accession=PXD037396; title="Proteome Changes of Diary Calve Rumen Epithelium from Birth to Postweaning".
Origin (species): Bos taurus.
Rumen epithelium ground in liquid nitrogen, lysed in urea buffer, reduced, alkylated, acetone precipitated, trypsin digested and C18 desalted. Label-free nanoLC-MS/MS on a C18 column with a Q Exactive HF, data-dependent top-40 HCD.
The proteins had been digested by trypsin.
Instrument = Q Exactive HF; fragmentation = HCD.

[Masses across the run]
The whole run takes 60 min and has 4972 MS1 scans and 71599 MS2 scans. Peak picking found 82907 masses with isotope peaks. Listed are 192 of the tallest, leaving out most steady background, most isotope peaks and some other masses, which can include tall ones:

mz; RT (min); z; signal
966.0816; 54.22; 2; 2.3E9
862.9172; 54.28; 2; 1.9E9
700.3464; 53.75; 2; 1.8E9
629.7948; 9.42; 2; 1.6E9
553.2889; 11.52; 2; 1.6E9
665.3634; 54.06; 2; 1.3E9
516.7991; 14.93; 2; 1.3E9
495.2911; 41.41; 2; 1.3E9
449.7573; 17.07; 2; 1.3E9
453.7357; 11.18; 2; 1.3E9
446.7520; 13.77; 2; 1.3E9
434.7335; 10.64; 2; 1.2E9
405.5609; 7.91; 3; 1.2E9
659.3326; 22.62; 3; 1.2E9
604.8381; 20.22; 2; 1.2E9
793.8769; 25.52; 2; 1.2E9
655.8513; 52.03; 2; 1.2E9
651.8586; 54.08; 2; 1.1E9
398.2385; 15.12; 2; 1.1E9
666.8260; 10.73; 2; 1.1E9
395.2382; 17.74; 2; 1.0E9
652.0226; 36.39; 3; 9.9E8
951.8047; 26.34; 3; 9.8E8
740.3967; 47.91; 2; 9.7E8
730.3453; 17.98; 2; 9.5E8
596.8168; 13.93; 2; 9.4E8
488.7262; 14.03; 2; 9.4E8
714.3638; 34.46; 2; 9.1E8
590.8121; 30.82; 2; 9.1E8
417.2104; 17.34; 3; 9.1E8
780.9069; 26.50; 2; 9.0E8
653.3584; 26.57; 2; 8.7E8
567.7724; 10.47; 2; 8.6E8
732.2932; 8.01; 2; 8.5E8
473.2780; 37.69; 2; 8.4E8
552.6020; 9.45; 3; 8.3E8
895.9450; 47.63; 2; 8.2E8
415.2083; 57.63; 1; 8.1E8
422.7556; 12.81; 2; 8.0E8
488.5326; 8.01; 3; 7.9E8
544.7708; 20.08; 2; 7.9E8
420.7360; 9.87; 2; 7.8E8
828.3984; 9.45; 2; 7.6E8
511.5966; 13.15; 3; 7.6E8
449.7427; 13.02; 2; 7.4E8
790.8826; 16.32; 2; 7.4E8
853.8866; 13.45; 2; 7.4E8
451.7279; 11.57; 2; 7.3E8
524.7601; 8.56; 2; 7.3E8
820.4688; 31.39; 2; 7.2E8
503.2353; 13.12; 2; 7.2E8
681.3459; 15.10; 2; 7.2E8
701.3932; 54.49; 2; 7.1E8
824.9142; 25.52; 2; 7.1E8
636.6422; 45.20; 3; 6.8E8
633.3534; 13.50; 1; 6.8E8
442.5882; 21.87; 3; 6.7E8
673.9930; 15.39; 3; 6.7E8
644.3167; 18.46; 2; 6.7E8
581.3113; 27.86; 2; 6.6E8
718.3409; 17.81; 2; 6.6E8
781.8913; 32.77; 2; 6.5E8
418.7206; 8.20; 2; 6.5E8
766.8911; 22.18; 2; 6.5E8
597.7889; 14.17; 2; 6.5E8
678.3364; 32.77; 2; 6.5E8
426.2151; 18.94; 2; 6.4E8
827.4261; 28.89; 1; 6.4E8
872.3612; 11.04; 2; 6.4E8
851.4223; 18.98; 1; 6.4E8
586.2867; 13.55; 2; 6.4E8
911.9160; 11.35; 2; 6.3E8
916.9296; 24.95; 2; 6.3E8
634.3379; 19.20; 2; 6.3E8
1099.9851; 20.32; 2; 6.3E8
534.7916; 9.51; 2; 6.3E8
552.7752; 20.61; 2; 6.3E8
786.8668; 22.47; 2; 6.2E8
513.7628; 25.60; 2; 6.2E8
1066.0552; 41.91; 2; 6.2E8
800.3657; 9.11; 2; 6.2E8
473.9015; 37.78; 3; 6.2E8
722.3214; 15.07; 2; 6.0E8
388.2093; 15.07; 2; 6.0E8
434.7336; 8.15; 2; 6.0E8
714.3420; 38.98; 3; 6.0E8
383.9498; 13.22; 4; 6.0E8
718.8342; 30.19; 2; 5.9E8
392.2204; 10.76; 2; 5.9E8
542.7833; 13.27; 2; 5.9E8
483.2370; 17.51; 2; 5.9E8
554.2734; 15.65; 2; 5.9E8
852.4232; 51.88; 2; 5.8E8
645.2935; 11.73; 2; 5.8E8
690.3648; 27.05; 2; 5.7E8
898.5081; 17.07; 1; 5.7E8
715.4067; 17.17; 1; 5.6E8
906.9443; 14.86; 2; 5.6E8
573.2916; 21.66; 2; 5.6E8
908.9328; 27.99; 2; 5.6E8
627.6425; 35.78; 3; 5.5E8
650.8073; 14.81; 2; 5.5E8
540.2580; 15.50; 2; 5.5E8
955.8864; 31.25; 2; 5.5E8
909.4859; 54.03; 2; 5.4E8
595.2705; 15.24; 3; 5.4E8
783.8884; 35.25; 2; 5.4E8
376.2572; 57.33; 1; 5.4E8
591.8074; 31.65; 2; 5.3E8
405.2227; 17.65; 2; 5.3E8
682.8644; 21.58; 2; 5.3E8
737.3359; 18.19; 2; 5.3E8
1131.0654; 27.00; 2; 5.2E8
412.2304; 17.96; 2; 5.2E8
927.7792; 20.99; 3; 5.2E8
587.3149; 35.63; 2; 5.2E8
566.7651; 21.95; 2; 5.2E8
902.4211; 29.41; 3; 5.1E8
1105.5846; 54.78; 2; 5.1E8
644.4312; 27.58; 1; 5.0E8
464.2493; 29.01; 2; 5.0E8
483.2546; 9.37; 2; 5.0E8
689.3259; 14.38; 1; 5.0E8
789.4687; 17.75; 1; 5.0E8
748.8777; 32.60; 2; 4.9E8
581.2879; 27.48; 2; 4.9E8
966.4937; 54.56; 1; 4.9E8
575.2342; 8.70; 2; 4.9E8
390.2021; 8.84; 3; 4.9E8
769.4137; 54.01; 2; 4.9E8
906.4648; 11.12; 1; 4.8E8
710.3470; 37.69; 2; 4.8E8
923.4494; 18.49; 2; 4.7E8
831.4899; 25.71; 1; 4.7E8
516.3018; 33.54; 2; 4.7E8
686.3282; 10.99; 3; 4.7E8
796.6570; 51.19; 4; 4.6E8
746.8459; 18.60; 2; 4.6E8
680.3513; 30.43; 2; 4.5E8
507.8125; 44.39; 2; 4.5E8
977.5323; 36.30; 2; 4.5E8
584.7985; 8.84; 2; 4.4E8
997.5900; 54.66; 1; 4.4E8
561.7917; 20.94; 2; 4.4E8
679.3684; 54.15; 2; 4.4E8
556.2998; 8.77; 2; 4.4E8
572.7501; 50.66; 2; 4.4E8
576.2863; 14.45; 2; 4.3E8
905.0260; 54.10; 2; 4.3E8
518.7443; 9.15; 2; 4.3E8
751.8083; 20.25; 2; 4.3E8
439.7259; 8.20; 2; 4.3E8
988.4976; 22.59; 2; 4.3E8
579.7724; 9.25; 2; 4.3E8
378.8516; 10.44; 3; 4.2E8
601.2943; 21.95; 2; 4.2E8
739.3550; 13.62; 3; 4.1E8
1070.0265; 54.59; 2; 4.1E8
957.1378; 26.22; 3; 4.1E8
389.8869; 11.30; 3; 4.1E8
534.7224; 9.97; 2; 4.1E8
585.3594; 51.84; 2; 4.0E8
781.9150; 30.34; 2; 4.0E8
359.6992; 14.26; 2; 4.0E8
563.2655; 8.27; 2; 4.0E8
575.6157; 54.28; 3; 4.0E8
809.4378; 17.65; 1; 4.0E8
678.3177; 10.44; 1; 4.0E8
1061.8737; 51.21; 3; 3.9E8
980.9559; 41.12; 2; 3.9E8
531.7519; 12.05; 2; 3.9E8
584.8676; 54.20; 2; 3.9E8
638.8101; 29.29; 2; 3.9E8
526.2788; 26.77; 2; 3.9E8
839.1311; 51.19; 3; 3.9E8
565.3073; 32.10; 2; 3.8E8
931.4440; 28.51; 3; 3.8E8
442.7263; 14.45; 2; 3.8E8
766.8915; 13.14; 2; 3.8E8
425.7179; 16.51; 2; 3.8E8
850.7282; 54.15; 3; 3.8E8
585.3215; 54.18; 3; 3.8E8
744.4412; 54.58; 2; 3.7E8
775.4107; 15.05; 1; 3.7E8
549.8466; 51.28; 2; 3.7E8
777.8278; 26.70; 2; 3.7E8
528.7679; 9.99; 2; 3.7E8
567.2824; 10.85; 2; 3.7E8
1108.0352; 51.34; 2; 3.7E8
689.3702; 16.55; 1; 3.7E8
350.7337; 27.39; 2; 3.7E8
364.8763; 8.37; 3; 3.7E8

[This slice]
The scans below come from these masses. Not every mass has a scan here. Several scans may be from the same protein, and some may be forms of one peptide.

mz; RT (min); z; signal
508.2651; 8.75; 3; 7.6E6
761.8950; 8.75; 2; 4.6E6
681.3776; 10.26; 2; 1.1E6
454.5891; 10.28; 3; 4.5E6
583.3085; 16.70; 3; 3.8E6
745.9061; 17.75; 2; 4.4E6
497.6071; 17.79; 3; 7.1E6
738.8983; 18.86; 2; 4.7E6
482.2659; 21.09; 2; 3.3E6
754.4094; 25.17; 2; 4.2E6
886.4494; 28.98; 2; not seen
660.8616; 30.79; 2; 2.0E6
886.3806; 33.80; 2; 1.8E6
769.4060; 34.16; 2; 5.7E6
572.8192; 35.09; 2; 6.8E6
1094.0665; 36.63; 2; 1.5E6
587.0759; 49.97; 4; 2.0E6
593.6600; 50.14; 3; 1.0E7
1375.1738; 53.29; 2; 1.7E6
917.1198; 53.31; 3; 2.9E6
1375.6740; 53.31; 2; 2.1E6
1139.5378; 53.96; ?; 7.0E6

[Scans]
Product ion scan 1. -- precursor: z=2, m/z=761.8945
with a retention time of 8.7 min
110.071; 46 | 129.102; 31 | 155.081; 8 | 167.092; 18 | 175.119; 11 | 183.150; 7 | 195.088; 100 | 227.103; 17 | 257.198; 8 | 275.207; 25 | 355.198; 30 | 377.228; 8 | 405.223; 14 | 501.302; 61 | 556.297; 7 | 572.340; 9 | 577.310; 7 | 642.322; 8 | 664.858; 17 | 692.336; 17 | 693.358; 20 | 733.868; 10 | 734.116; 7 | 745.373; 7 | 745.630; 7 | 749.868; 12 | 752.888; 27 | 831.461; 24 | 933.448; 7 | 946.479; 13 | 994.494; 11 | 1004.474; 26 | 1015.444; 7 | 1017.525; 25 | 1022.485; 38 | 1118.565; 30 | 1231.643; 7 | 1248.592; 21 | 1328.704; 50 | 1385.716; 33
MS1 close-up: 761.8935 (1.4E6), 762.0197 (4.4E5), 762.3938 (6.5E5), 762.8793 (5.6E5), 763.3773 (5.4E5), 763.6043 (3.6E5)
Explained peaks: 275.21: y(2) +KK, 501.30: y(4) +PE, 572.34: y(5) +A, 831.46: y(8) +GTT, 946.48: y(9) +D, 1017.53: y(10) +A, 1118.57: y(11) +T, 1231.64: y(12) +L, 1328.70: y(13) +P, 664.86: y(13)++, 1385.72: y(14) +G, 693.36: y(14)++, 195.09: b(2) +HG, 405.22: b(4) +PL, 577.31: b(6) +TA, 692.34: b(7) +D, 1022.49: b(11), 1248.59: b(13) +PE, 129.10: y(1)-H2O, 257.20: y(2)-H2O, 933.45: b(10)-H2O, 1004.47: b(11)-H2O, 167.09: a(2), 377.23: a(4), 994.49: a(11), 752.89: p-H2O++, 155.08: int(GP), 227.10: int(PE), 355.20: int(PEK), 110.07: imm(H)
Peptide call: HGPLTADGTTAPEKK
Match probability: 0.99

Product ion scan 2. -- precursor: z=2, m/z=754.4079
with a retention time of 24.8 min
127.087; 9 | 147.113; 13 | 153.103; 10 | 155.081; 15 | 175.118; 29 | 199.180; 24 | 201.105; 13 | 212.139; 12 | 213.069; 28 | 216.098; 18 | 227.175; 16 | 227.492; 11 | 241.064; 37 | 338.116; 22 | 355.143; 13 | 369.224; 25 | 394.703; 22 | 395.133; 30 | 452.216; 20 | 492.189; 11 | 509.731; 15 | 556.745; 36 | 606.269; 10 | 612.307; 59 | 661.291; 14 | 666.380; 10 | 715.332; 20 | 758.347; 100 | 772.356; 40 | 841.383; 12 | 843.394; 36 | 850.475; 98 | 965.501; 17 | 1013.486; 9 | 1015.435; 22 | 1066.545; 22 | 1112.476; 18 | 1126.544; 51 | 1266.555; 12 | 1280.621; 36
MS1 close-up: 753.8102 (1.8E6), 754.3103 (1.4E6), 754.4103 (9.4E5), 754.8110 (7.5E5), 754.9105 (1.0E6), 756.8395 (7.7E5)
Explained peaks: 175.12: y(1) +R, 369.22: y(3) +PP, 666.38: y(6) +PVT, 850.48: y(8) +PS, 965.50: y(9) +D, 1066.55: y(10) +T, 227.18: b(2) +IL, 199.18: a(2)
Peptide call: ILSQTDPSPVTPPR
Match probability: 0.99

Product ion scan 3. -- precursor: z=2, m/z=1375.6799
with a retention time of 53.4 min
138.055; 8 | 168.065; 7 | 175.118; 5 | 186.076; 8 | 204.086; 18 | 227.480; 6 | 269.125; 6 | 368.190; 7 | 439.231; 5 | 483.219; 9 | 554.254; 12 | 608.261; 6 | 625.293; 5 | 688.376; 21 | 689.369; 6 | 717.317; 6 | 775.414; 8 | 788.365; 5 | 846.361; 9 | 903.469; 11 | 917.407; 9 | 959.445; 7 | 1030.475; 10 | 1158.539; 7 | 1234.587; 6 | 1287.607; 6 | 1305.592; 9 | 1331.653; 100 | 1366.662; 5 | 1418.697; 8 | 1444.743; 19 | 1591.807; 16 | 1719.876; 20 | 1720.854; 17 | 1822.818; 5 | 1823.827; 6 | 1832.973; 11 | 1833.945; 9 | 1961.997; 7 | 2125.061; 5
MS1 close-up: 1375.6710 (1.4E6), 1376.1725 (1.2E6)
Explained peaks: 175.12: y(1) +R, 688.38: y(6), 775.41: y(7) +S, 903.47: y(9) +GA, 1234.59: y(12) +TTE, 1331.65: y(13) +P, 1444.74: y(14) +I, 1591.81: y(15) +F, 1719.88: y(16) +Q, 1832.97: y(17) +I, 1962.00: y(18) +E, 2125.06: y(19) +Y, 439.23: b(5), 554.25: b(6) +D, 625.29: b(7) +A, 788.37: b(8) +Y, 917.41: b(9) +E, 1030.48: b(10) +I, 1158.54: b(11) +Q, 1305.59: b(12) +F, 1418.70: b(13) +I, 608.26: b(7)-NH3, 1287.61: b(12)-H2O, 1366.66: p-NH3++, 269.13: int(PGN), 368.19: int(PGNV), 483.22: int(PGNVD)
Peptide call: APGNVDAYEIQFIPTTEGASPPFTAR at M+1
Match probability: 0.99

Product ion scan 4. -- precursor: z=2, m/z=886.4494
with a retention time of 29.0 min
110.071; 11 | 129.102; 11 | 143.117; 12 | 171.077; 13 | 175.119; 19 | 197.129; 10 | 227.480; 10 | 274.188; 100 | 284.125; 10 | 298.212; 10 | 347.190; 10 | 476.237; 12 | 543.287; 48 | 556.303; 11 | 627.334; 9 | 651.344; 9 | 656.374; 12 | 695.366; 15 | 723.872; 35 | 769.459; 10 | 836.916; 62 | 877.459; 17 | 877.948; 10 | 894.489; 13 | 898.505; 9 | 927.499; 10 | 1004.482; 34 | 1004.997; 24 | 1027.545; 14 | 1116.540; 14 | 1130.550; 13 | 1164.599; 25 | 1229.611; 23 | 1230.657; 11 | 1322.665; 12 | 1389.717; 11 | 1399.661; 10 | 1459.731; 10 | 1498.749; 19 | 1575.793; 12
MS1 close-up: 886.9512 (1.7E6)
Explained peaks: 175.12: y(1) +R, 274.19: y(2) +V, 543.29: y(5) +PGD, 656.37: y(6) +L, 769.46: y(7) +L, 898.51: y(8) +E, 1027.55: y(9) +E, 1164.60: y(10) +H, 1389.72: y(13) +PGA, 695.37: y(13)++, 723.87: y(14)++ +G, 1575.79: y(15) +E, 836.92: y(16)++ +P, 197.13: b(2) +VP, 1116.54: b(11), 1229.61: b(12) +L, 877.46: p-H2O++, 877.95: p-NH3++, 284.13: int(PEG), 110.07: imm(H)
Peptide call: VPEGPGAHEELLPGDVR
Match probability: 0.99

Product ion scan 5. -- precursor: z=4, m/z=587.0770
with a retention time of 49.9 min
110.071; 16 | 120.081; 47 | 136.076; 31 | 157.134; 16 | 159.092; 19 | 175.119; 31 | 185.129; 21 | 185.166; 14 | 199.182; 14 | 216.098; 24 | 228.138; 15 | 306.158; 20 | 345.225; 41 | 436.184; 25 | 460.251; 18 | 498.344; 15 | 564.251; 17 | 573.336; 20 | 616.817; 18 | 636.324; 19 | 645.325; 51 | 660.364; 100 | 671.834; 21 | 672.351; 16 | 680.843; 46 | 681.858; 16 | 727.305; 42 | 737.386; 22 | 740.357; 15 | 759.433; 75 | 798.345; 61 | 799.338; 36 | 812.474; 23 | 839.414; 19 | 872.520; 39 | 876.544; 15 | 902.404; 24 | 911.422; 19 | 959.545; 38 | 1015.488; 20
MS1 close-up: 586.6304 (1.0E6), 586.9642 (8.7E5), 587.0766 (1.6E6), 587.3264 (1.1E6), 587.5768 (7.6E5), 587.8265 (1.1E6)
Explained peaks: 175.12: y(1) +R, 345.23: y(3) +GL, 460.25: y(4) +D, 573.34: y(5) +L, 660.36: y(6) +S, 759.43: y(7) +V, 872.52: y(8) +L, 959.55: b(9), 616.82: b(12)++ +SAD, 645.33: b(13)++ +G, 680.84: b(14)++ +A, 737.39: b(15)++ +L, 636.32: b(13)-H2O++, 671.83: b(14)-H2O++, 110.07: imm(H)
Peptide call: HPKPEVLGTSADGALLVSLDGLR
Match probability: 0.99
Probable co-eluting peptide: LALTTAEFLAYQC(+57.02)EK, charge 3, m/z 586.63; its peaks: 185.13: b(2), 436.18: y(3), 727.31: y(5), 798.35: y(6), 911.42: y(7)

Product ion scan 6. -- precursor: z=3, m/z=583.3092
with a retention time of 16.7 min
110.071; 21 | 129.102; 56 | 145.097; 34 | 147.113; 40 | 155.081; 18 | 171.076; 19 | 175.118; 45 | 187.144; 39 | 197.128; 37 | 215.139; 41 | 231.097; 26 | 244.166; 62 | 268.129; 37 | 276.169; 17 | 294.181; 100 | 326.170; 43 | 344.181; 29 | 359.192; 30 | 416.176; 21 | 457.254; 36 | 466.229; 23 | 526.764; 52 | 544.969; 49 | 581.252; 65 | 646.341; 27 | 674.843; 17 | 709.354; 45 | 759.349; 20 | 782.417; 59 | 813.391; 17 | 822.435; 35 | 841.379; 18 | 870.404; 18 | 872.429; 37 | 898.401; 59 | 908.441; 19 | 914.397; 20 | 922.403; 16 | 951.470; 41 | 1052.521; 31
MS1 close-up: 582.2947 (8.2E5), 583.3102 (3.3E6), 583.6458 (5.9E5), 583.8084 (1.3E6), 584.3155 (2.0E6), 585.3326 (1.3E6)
Explained peaks: 175.12: y(1) +R, 457.25: y(4) +GPQ, 782.42: y(7) +PVE, 544.97: y(14)+++, 646.34: b(11)++, 674.84: b(12)++ +G
Peptide call: DRDRPQVVPVEGPQR
Match probability: 0.90

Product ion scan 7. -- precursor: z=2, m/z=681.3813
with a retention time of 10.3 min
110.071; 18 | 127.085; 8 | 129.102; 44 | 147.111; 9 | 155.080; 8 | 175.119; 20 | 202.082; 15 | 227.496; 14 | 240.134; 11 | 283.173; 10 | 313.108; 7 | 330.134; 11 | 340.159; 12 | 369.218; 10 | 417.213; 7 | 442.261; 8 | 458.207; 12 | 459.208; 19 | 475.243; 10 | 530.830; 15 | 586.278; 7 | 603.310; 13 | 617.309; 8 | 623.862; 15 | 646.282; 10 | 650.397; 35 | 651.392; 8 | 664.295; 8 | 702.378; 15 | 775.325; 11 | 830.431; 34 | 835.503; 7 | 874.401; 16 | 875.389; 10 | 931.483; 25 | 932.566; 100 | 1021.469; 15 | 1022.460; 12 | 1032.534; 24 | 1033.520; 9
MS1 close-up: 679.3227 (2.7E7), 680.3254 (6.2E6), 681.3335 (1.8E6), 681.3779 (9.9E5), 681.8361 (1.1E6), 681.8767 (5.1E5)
Explained peaks: 175.12: y(1) +R, 369.22: y(3) +PP, 650.40: y(6) +PLA, 835.50: y(8) +GK, 932.57: y(9) +P, 530.83: y(10)++ +K, 623.86: y(12)++ +GE, 283.17: int(KPG)
Peptide call: DGEKPGKPLAPPR
Match probability: 0.99

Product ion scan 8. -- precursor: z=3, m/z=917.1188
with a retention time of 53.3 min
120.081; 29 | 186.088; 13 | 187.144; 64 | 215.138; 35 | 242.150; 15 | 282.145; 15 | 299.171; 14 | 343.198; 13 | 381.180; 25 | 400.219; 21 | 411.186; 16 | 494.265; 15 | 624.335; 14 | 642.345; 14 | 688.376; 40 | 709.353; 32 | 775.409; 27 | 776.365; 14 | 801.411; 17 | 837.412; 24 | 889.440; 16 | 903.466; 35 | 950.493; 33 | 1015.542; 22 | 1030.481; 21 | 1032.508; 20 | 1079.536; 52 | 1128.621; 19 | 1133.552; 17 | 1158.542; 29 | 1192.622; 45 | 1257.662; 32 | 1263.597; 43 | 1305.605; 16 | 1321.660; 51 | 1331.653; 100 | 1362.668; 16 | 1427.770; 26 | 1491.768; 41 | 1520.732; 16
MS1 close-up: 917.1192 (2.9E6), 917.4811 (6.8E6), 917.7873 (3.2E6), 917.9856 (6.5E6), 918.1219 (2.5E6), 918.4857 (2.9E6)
Explained peaks: 688.38: y(6), 775.41: y(7) +S, 903.47: y(9) +GA, 1032.51: y(10) +E, 1133.55: y(11) +T, 1331.65: y(13) +PT, 1030.48: b(10), 1158.54: b(11) +Q, 1305.61: b(12) +F, 282.15: int(SPP), 120.08: imm(F)
Peptide call: APGNVDAYEIQFIPTTEGASPPFTAR
Match probability: 0.90
Probable co-eluting peptide: TLQGLEIELQSQLSM(+15.99)K, charge 2, m/z 917.48; its peaks: 215.14: b(2), 343.20: b(3), 381.18: y(3), 400.22: b(4), 494.27: y(4), 642.35: b(6), 709.35: y(6), 837.41: y(7), 950.49: y(8), 1079.54: y(9), 1192.62: y(10), 1321.66: y(11), 1491.77: y(13)

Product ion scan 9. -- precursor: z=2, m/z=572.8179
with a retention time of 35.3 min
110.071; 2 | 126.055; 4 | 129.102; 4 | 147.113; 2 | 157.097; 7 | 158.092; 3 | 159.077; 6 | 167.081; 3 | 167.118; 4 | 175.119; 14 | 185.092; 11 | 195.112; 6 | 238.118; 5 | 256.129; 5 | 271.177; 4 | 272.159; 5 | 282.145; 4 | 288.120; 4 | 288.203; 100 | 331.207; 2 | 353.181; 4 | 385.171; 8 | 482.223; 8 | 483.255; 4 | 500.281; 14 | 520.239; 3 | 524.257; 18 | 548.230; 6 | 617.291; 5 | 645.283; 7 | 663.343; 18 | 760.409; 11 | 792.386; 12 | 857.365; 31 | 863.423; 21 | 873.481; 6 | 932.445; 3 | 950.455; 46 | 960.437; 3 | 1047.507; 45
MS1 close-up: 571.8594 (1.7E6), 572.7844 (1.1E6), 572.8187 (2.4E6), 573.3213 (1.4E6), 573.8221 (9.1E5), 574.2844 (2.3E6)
Explained peaks: 175.12: y(1) +R, 331.21: y(3) +VG, 760.41: y(7), 873.48: y(8) +I, 159.08: b(2) +SA, 272.16: b(3) +L, 158.09: y(1)-NH3
Peptide call: SALISNLDVGR
Match probability: 0.90

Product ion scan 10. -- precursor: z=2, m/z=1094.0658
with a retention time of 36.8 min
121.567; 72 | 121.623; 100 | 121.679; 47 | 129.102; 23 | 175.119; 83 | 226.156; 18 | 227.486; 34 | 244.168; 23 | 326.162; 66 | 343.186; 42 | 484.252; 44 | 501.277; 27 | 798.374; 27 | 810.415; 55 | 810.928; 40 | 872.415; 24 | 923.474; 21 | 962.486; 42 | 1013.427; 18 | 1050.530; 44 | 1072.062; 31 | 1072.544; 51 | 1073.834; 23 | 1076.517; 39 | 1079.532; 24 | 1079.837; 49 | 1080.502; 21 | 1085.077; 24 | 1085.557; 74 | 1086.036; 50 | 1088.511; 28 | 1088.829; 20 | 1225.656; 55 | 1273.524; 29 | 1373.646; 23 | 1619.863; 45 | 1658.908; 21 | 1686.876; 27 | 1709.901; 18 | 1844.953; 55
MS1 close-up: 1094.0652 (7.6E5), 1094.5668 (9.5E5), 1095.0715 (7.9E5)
Explained peaks: 175.12: y(1) +R, 501.28: y(5), 1225.66: y(13), 1619.86: y(17), 810.42: y(17)++, 1844.95: y(19) +PQ, 343.19: b(2) +WR, 962.49: b(8), 1373.65: b(13), 1686.88: b(16) +LTV, 484.25: y(5)-NH3, 326.16: b(2)-NH3, 1085.08: p-H2O++, 1085.56: p-NH3++
Peptide call: WRPQPPAEGPAGELTVPGTAR
Match probability: 0.90

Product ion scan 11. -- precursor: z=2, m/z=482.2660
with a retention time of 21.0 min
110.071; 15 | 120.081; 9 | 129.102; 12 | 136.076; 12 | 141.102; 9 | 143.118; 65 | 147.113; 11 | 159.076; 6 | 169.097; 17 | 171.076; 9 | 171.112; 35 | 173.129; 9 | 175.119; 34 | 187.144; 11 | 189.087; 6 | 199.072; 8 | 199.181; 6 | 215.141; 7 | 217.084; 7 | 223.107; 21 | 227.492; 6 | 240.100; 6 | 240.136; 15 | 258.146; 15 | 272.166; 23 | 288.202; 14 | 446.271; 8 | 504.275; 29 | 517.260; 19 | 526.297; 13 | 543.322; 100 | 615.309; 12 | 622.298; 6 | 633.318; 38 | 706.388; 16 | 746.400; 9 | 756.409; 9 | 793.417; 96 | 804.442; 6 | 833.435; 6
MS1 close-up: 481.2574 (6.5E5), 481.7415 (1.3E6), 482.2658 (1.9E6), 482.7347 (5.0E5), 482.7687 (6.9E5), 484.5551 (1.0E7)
Explained peaks: 175.12: y(1) +R, 288.20: y(2) +I, 446.27: y(4) +AS, 543.32: y(5) +P, 272.17: y(5)++, 706.39: y(6) +Y, 793.42: y(7) +S, 171.11: b(2) +AV, 258.15: b(3) +S, 526.30: y(5)-NH3, 240.14: b(3)-H2O, 143.12: a(2), 141.10: int(PA-CO), 159.08: int(AS), 169.10: int(PA), 136.08: imm(Y)
Peptide call: AVSYPASIR
Match probability: 0.99

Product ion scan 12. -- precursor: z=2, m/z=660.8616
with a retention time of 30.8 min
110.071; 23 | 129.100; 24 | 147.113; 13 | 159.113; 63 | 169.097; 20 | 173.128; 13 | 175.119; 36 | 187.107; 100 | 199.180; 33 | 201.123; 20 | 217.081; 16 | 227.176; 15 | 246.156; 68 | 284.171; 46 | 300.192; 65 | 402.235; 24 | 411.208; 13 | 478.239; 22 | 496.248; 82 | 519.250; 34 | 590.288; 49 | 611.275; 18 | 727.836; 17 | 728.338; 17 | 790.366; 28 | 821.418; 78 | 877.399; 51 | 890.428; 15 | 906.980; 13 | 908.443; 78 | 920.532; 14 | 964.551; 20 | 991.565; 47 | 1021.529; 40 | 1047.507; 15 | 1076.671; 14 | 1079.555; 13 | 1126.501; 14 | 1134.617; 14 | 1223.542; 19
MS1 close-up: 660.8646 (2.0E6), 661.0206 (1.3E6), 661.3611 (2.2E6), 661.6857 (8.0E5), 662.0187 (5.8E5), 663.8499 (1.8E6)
Explained peaks: 147.11: y(1) +K, 284.17: y(2) +H, 496.25: y(4) +PD, 611.28: y(5) +D, 821.42: y(7) +PL, 411.21: y(7)++, 908.44: y(8) +S, 1021.53: y(9) +I, 1134.62: y(10) +I, 187.11: b(2) +SV, 300.19: b(3) +I, 478.24: y(4)-H2O, 890.43: y(8)-H2O, 169.10: b(2)-H2O, 159.11: a(2), 173.13: int(IS-CO), 199.18: int(II-CO), 201.12: int(IS), 227.18: int(II), 110.07: imm(H)
Peptide call: SVIISPLDPDHK
Match probability: 0.99
Probable co-eluting peptide: APAIRPGGTLGLSEAAASDAR, charge 3, m/z 661.02; its peaks: 175.12: y(1), 246.16: y(2), 519.25: y(5), 590.29: y(6), 790.37: y(8), 877.40: y(9), 991.57: b(11), 1047.51: y(11)

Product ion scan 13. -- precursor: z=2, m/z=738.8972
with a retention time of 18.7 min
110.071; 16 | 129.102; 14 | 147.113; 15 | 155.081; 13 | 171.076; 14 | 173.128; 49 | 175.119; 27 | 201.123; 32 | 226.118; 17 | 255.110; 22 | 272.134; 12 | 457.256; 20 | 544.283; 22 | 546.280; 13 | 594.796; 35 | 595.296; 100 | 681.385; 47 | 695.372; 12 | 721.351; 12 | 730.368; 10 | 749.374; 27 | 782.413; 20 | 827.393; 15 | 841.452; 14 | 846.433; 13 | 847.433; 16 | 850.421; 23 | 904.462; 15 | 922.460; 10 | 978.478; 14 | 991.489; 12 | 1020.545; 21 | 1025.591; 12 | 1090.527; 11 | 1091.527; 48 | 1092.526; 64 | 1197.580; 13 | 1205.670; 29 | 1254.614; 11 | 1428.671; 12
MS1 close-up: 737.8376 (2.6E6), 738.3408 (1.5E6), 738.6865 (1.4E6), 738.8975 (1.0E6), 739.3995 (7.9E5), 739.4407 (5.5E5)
Compared with scan 6, the neutral mass is about 271.13 Da lighter. The peaks in common include that scan's y(1), y(4) and y(7).
Explained peaks: 175.12: y(1) +R, 457.26: y(4) +GPQ, 782.41: y(7) +PVE, 1205.67: y(11), 681.39: y(12)++ +R, 272.13: b(2) +DR, 1020.55: b(9), 255.11: b(2)-NH3
Peptide call: DRPQVVPVEGPQR
Match probability: 0.90

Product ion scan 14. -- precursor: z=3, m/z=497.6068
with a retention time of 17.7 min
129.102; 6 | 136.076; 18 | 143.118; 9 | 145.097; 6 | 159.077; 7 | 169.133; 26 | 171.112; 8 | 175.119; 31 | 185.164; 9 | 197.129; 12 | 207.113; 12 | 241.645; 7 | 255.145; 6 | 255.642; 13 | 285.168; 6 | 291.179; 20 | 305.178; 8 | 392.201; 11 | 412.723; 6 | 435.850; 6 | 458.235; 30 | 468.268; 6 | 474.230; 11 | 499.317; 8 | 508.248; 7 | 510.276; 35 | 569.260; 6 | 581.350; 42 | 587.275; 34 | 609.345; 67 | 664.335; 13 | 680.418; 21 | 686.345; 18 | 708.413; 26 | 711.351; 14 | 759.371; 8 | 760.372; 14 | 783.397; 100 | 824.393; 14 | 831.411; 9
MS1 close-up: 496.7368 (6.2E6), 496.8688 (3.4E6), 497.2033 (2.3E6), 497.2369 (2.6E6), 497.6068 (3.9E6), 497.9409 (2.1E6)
Explained peaks: 175.12: y(1) +R, 458.24: y(4) +GPE, 587.28: y(5) +E, 686.35: y(6) +V, 783.40: y(7) +P, 392.20: y(7)++, 285.17: b(3) +AGR, 510.28: b(5) +PQ, 255.64: b(5)++, 609.35: b(6) +V, 305.18: b(6)++, 708.41: b(7) +V, 569.26: y(5)-H2O, 581.35: a(6), 680.42: a(7), 169.13: int(VP-CO), 197.13: int(VP)
Peptide call: AGRPQVVPVEGPER
Match probability: 0.99

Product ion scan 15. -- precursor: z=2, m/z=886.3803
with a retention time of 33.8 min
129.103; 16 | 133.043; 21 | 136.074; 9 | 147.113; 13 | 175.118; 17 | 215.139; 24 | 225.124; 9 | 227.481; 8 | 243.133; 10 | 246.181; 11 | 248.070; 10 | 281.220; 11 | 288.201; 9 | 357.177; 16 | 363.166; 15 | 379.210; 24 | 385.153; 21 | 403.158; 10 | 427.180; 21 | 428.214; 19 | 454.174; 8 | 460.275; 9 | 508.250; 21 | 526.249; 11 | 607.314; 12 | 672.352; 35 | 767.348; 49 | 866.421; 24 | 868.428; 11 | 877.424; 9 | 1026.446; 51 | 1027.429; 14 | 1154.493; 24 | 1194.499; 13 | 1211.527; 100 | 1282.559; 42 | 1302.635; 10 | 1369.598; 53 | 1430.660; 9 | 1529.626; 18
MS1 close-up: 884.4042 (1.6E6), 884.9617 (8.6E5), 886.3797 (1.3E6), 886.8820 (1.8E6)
Explained peaks: 175.12: y(1) +R, 379.21: y(3) +GF, 508.25: y(4) +E, 607.31: y(5) +V, 767.35: y(6) +C(+57.02), 866.42: y(7) +V, 1026.45: y(8) +C(+57.02), 1154.49: y(9) +Q, 1211.53: y(10) +G, 1282.56: y(11) +A, 1369.60: y(12) +S, 1529.63: y(13) +C(+57.02), 243.13: b(2) +EL, 403.16: b(3) +C(+57.02), 1194.50: y(10)-NH3, 225.12: b(2)-H2O, 385.15: b(3)-H2O, 215.14: a(2), 248.07: int(C(+57.02)S), 133.04: imm(C(cam))
Peptide call: ELC(+57.02)SAGQC(+57.02)VC(+57.02)VEGFR
Match probability: 0.99

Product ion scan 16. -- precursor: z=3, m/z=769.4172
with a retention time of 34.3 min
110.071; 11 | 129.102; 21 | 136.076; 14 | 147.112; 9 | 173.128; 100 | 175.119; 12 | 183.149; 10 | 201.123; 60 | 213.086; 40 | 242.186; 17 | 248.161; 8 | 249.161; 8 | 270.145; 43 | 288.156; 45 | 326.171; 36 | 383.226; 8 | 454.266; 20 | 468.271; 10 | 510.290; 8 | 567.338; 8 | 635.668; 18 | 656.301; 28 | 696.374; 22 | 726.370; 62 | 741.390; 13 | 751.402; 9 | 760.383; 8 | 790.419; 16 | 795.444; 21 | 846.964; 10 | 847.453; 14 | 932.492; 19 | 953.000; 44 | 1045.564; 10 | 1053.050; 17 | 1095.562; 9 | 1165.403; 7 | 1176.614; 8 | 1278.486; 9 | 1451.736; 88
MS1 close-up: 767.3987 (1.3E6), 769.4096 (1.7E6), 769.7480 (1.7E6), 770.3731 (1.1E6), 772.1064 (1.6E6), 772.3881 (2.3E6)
Explained peaks: 175.12: y(1) +R, 468.27: y(4) +HGV, 567.34: y(5) +V, 696.37: y(6) +E, 795.44: y(7) +V, 932.49: y(8) +H, 1095.56: y(9) +Y, 1451.74: y(13), 726.37: y(13)++, 790.42: y(14)++ +K, 846.96: y(15)++ +L, 953.00: y(17)++ +PD, 1053.05: y(19)++ +SL, 201.12: b(2) +TV, 288.16: b(3) +S, 270.15: b(3)-H2O, 383.23: b(4)-H2O, 173.13: a(2), 213.09: int(PD), 242.19: int(LK), 326.17: int(LPD), 454.27: int(PDLK), 110.07: imm(H), 136.08: imm(Y)
Peptide call: TVSLPDLKPGTTYHVEVHGVR at M+1
Match probability: 0.99

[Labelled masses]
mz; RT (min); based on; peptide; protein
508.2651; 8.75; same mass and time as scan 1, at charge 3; HGPLTADGTTAPEKK; TNXB
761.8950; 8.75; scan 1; HGPLTADGTTAPEKK; TNXB
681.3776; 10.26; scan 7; DGEKPGKPLAPPR; TNXB
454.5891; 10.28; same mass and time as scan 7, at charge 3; DGEKPGKPLAPPR; TNXB
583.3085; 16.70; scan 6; DRDRPQVVPVEGPQR; TNXB
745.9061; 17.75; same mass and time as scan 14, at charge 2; AGRPQVVPVEGPER; TNXB
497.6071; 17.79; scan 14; AGRPQVVPVEGPER; TNXB
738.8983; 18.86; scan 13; DRPQVVPVEGPQR; TNXB
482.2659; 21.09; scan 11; AVSYPASIR; TNXB
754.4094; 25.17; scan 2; ILSQTDPSPVTPPR; TNXB
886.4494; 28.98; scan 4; VPEGPGAHEELLPGDVR; TNXB
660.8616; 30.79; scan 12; SVIISPLDPDHK; TNXB
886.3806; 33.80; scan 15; ELC(+57.02)SAGQC(+57.02)VC(+57.02)VEGFR; TNXB
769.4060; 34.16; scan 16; TVSLPDLKPGTTYHVEVHGVR at M+1; TNXB
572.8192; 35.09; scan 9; SALISNLDVGR; TNXB
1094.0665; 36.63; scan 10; WRPQPPAEGPAGELTVPGTAR; TNXB
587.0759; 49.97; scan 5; HPKPEVLGTSADGALLVSLDGLR; TNXB
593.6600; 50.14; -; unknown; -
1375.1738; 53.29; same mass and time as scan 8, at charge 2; APGNVDAYEIQFIPTTEGASPPFTAR; TNXB
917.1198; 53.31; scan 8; APGNVDAYEIQFIPTTEGASPPFTAR; TNXB
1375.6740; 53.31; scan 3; APGNVDAYEIQFIPTTEGASPPFTAR at M+1; TNXB
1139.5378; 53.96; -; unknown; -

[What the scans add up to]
- Scans 1, 2, 3, 4, 5, 6, 7, 8, 9, 10, 11, 12, 13, 14, 15 and 16: 15 peptides of Tenascin XB (TNXB, A0AAA9RSG2). These scans cover residues 695-709, 771-796, 914-922, 1084-1106, 1116-1157, 1242-1258, 1297-1309, 1343-1368, 1392-1405, 1441-1466 and 1480-1494 of its 4372 residues.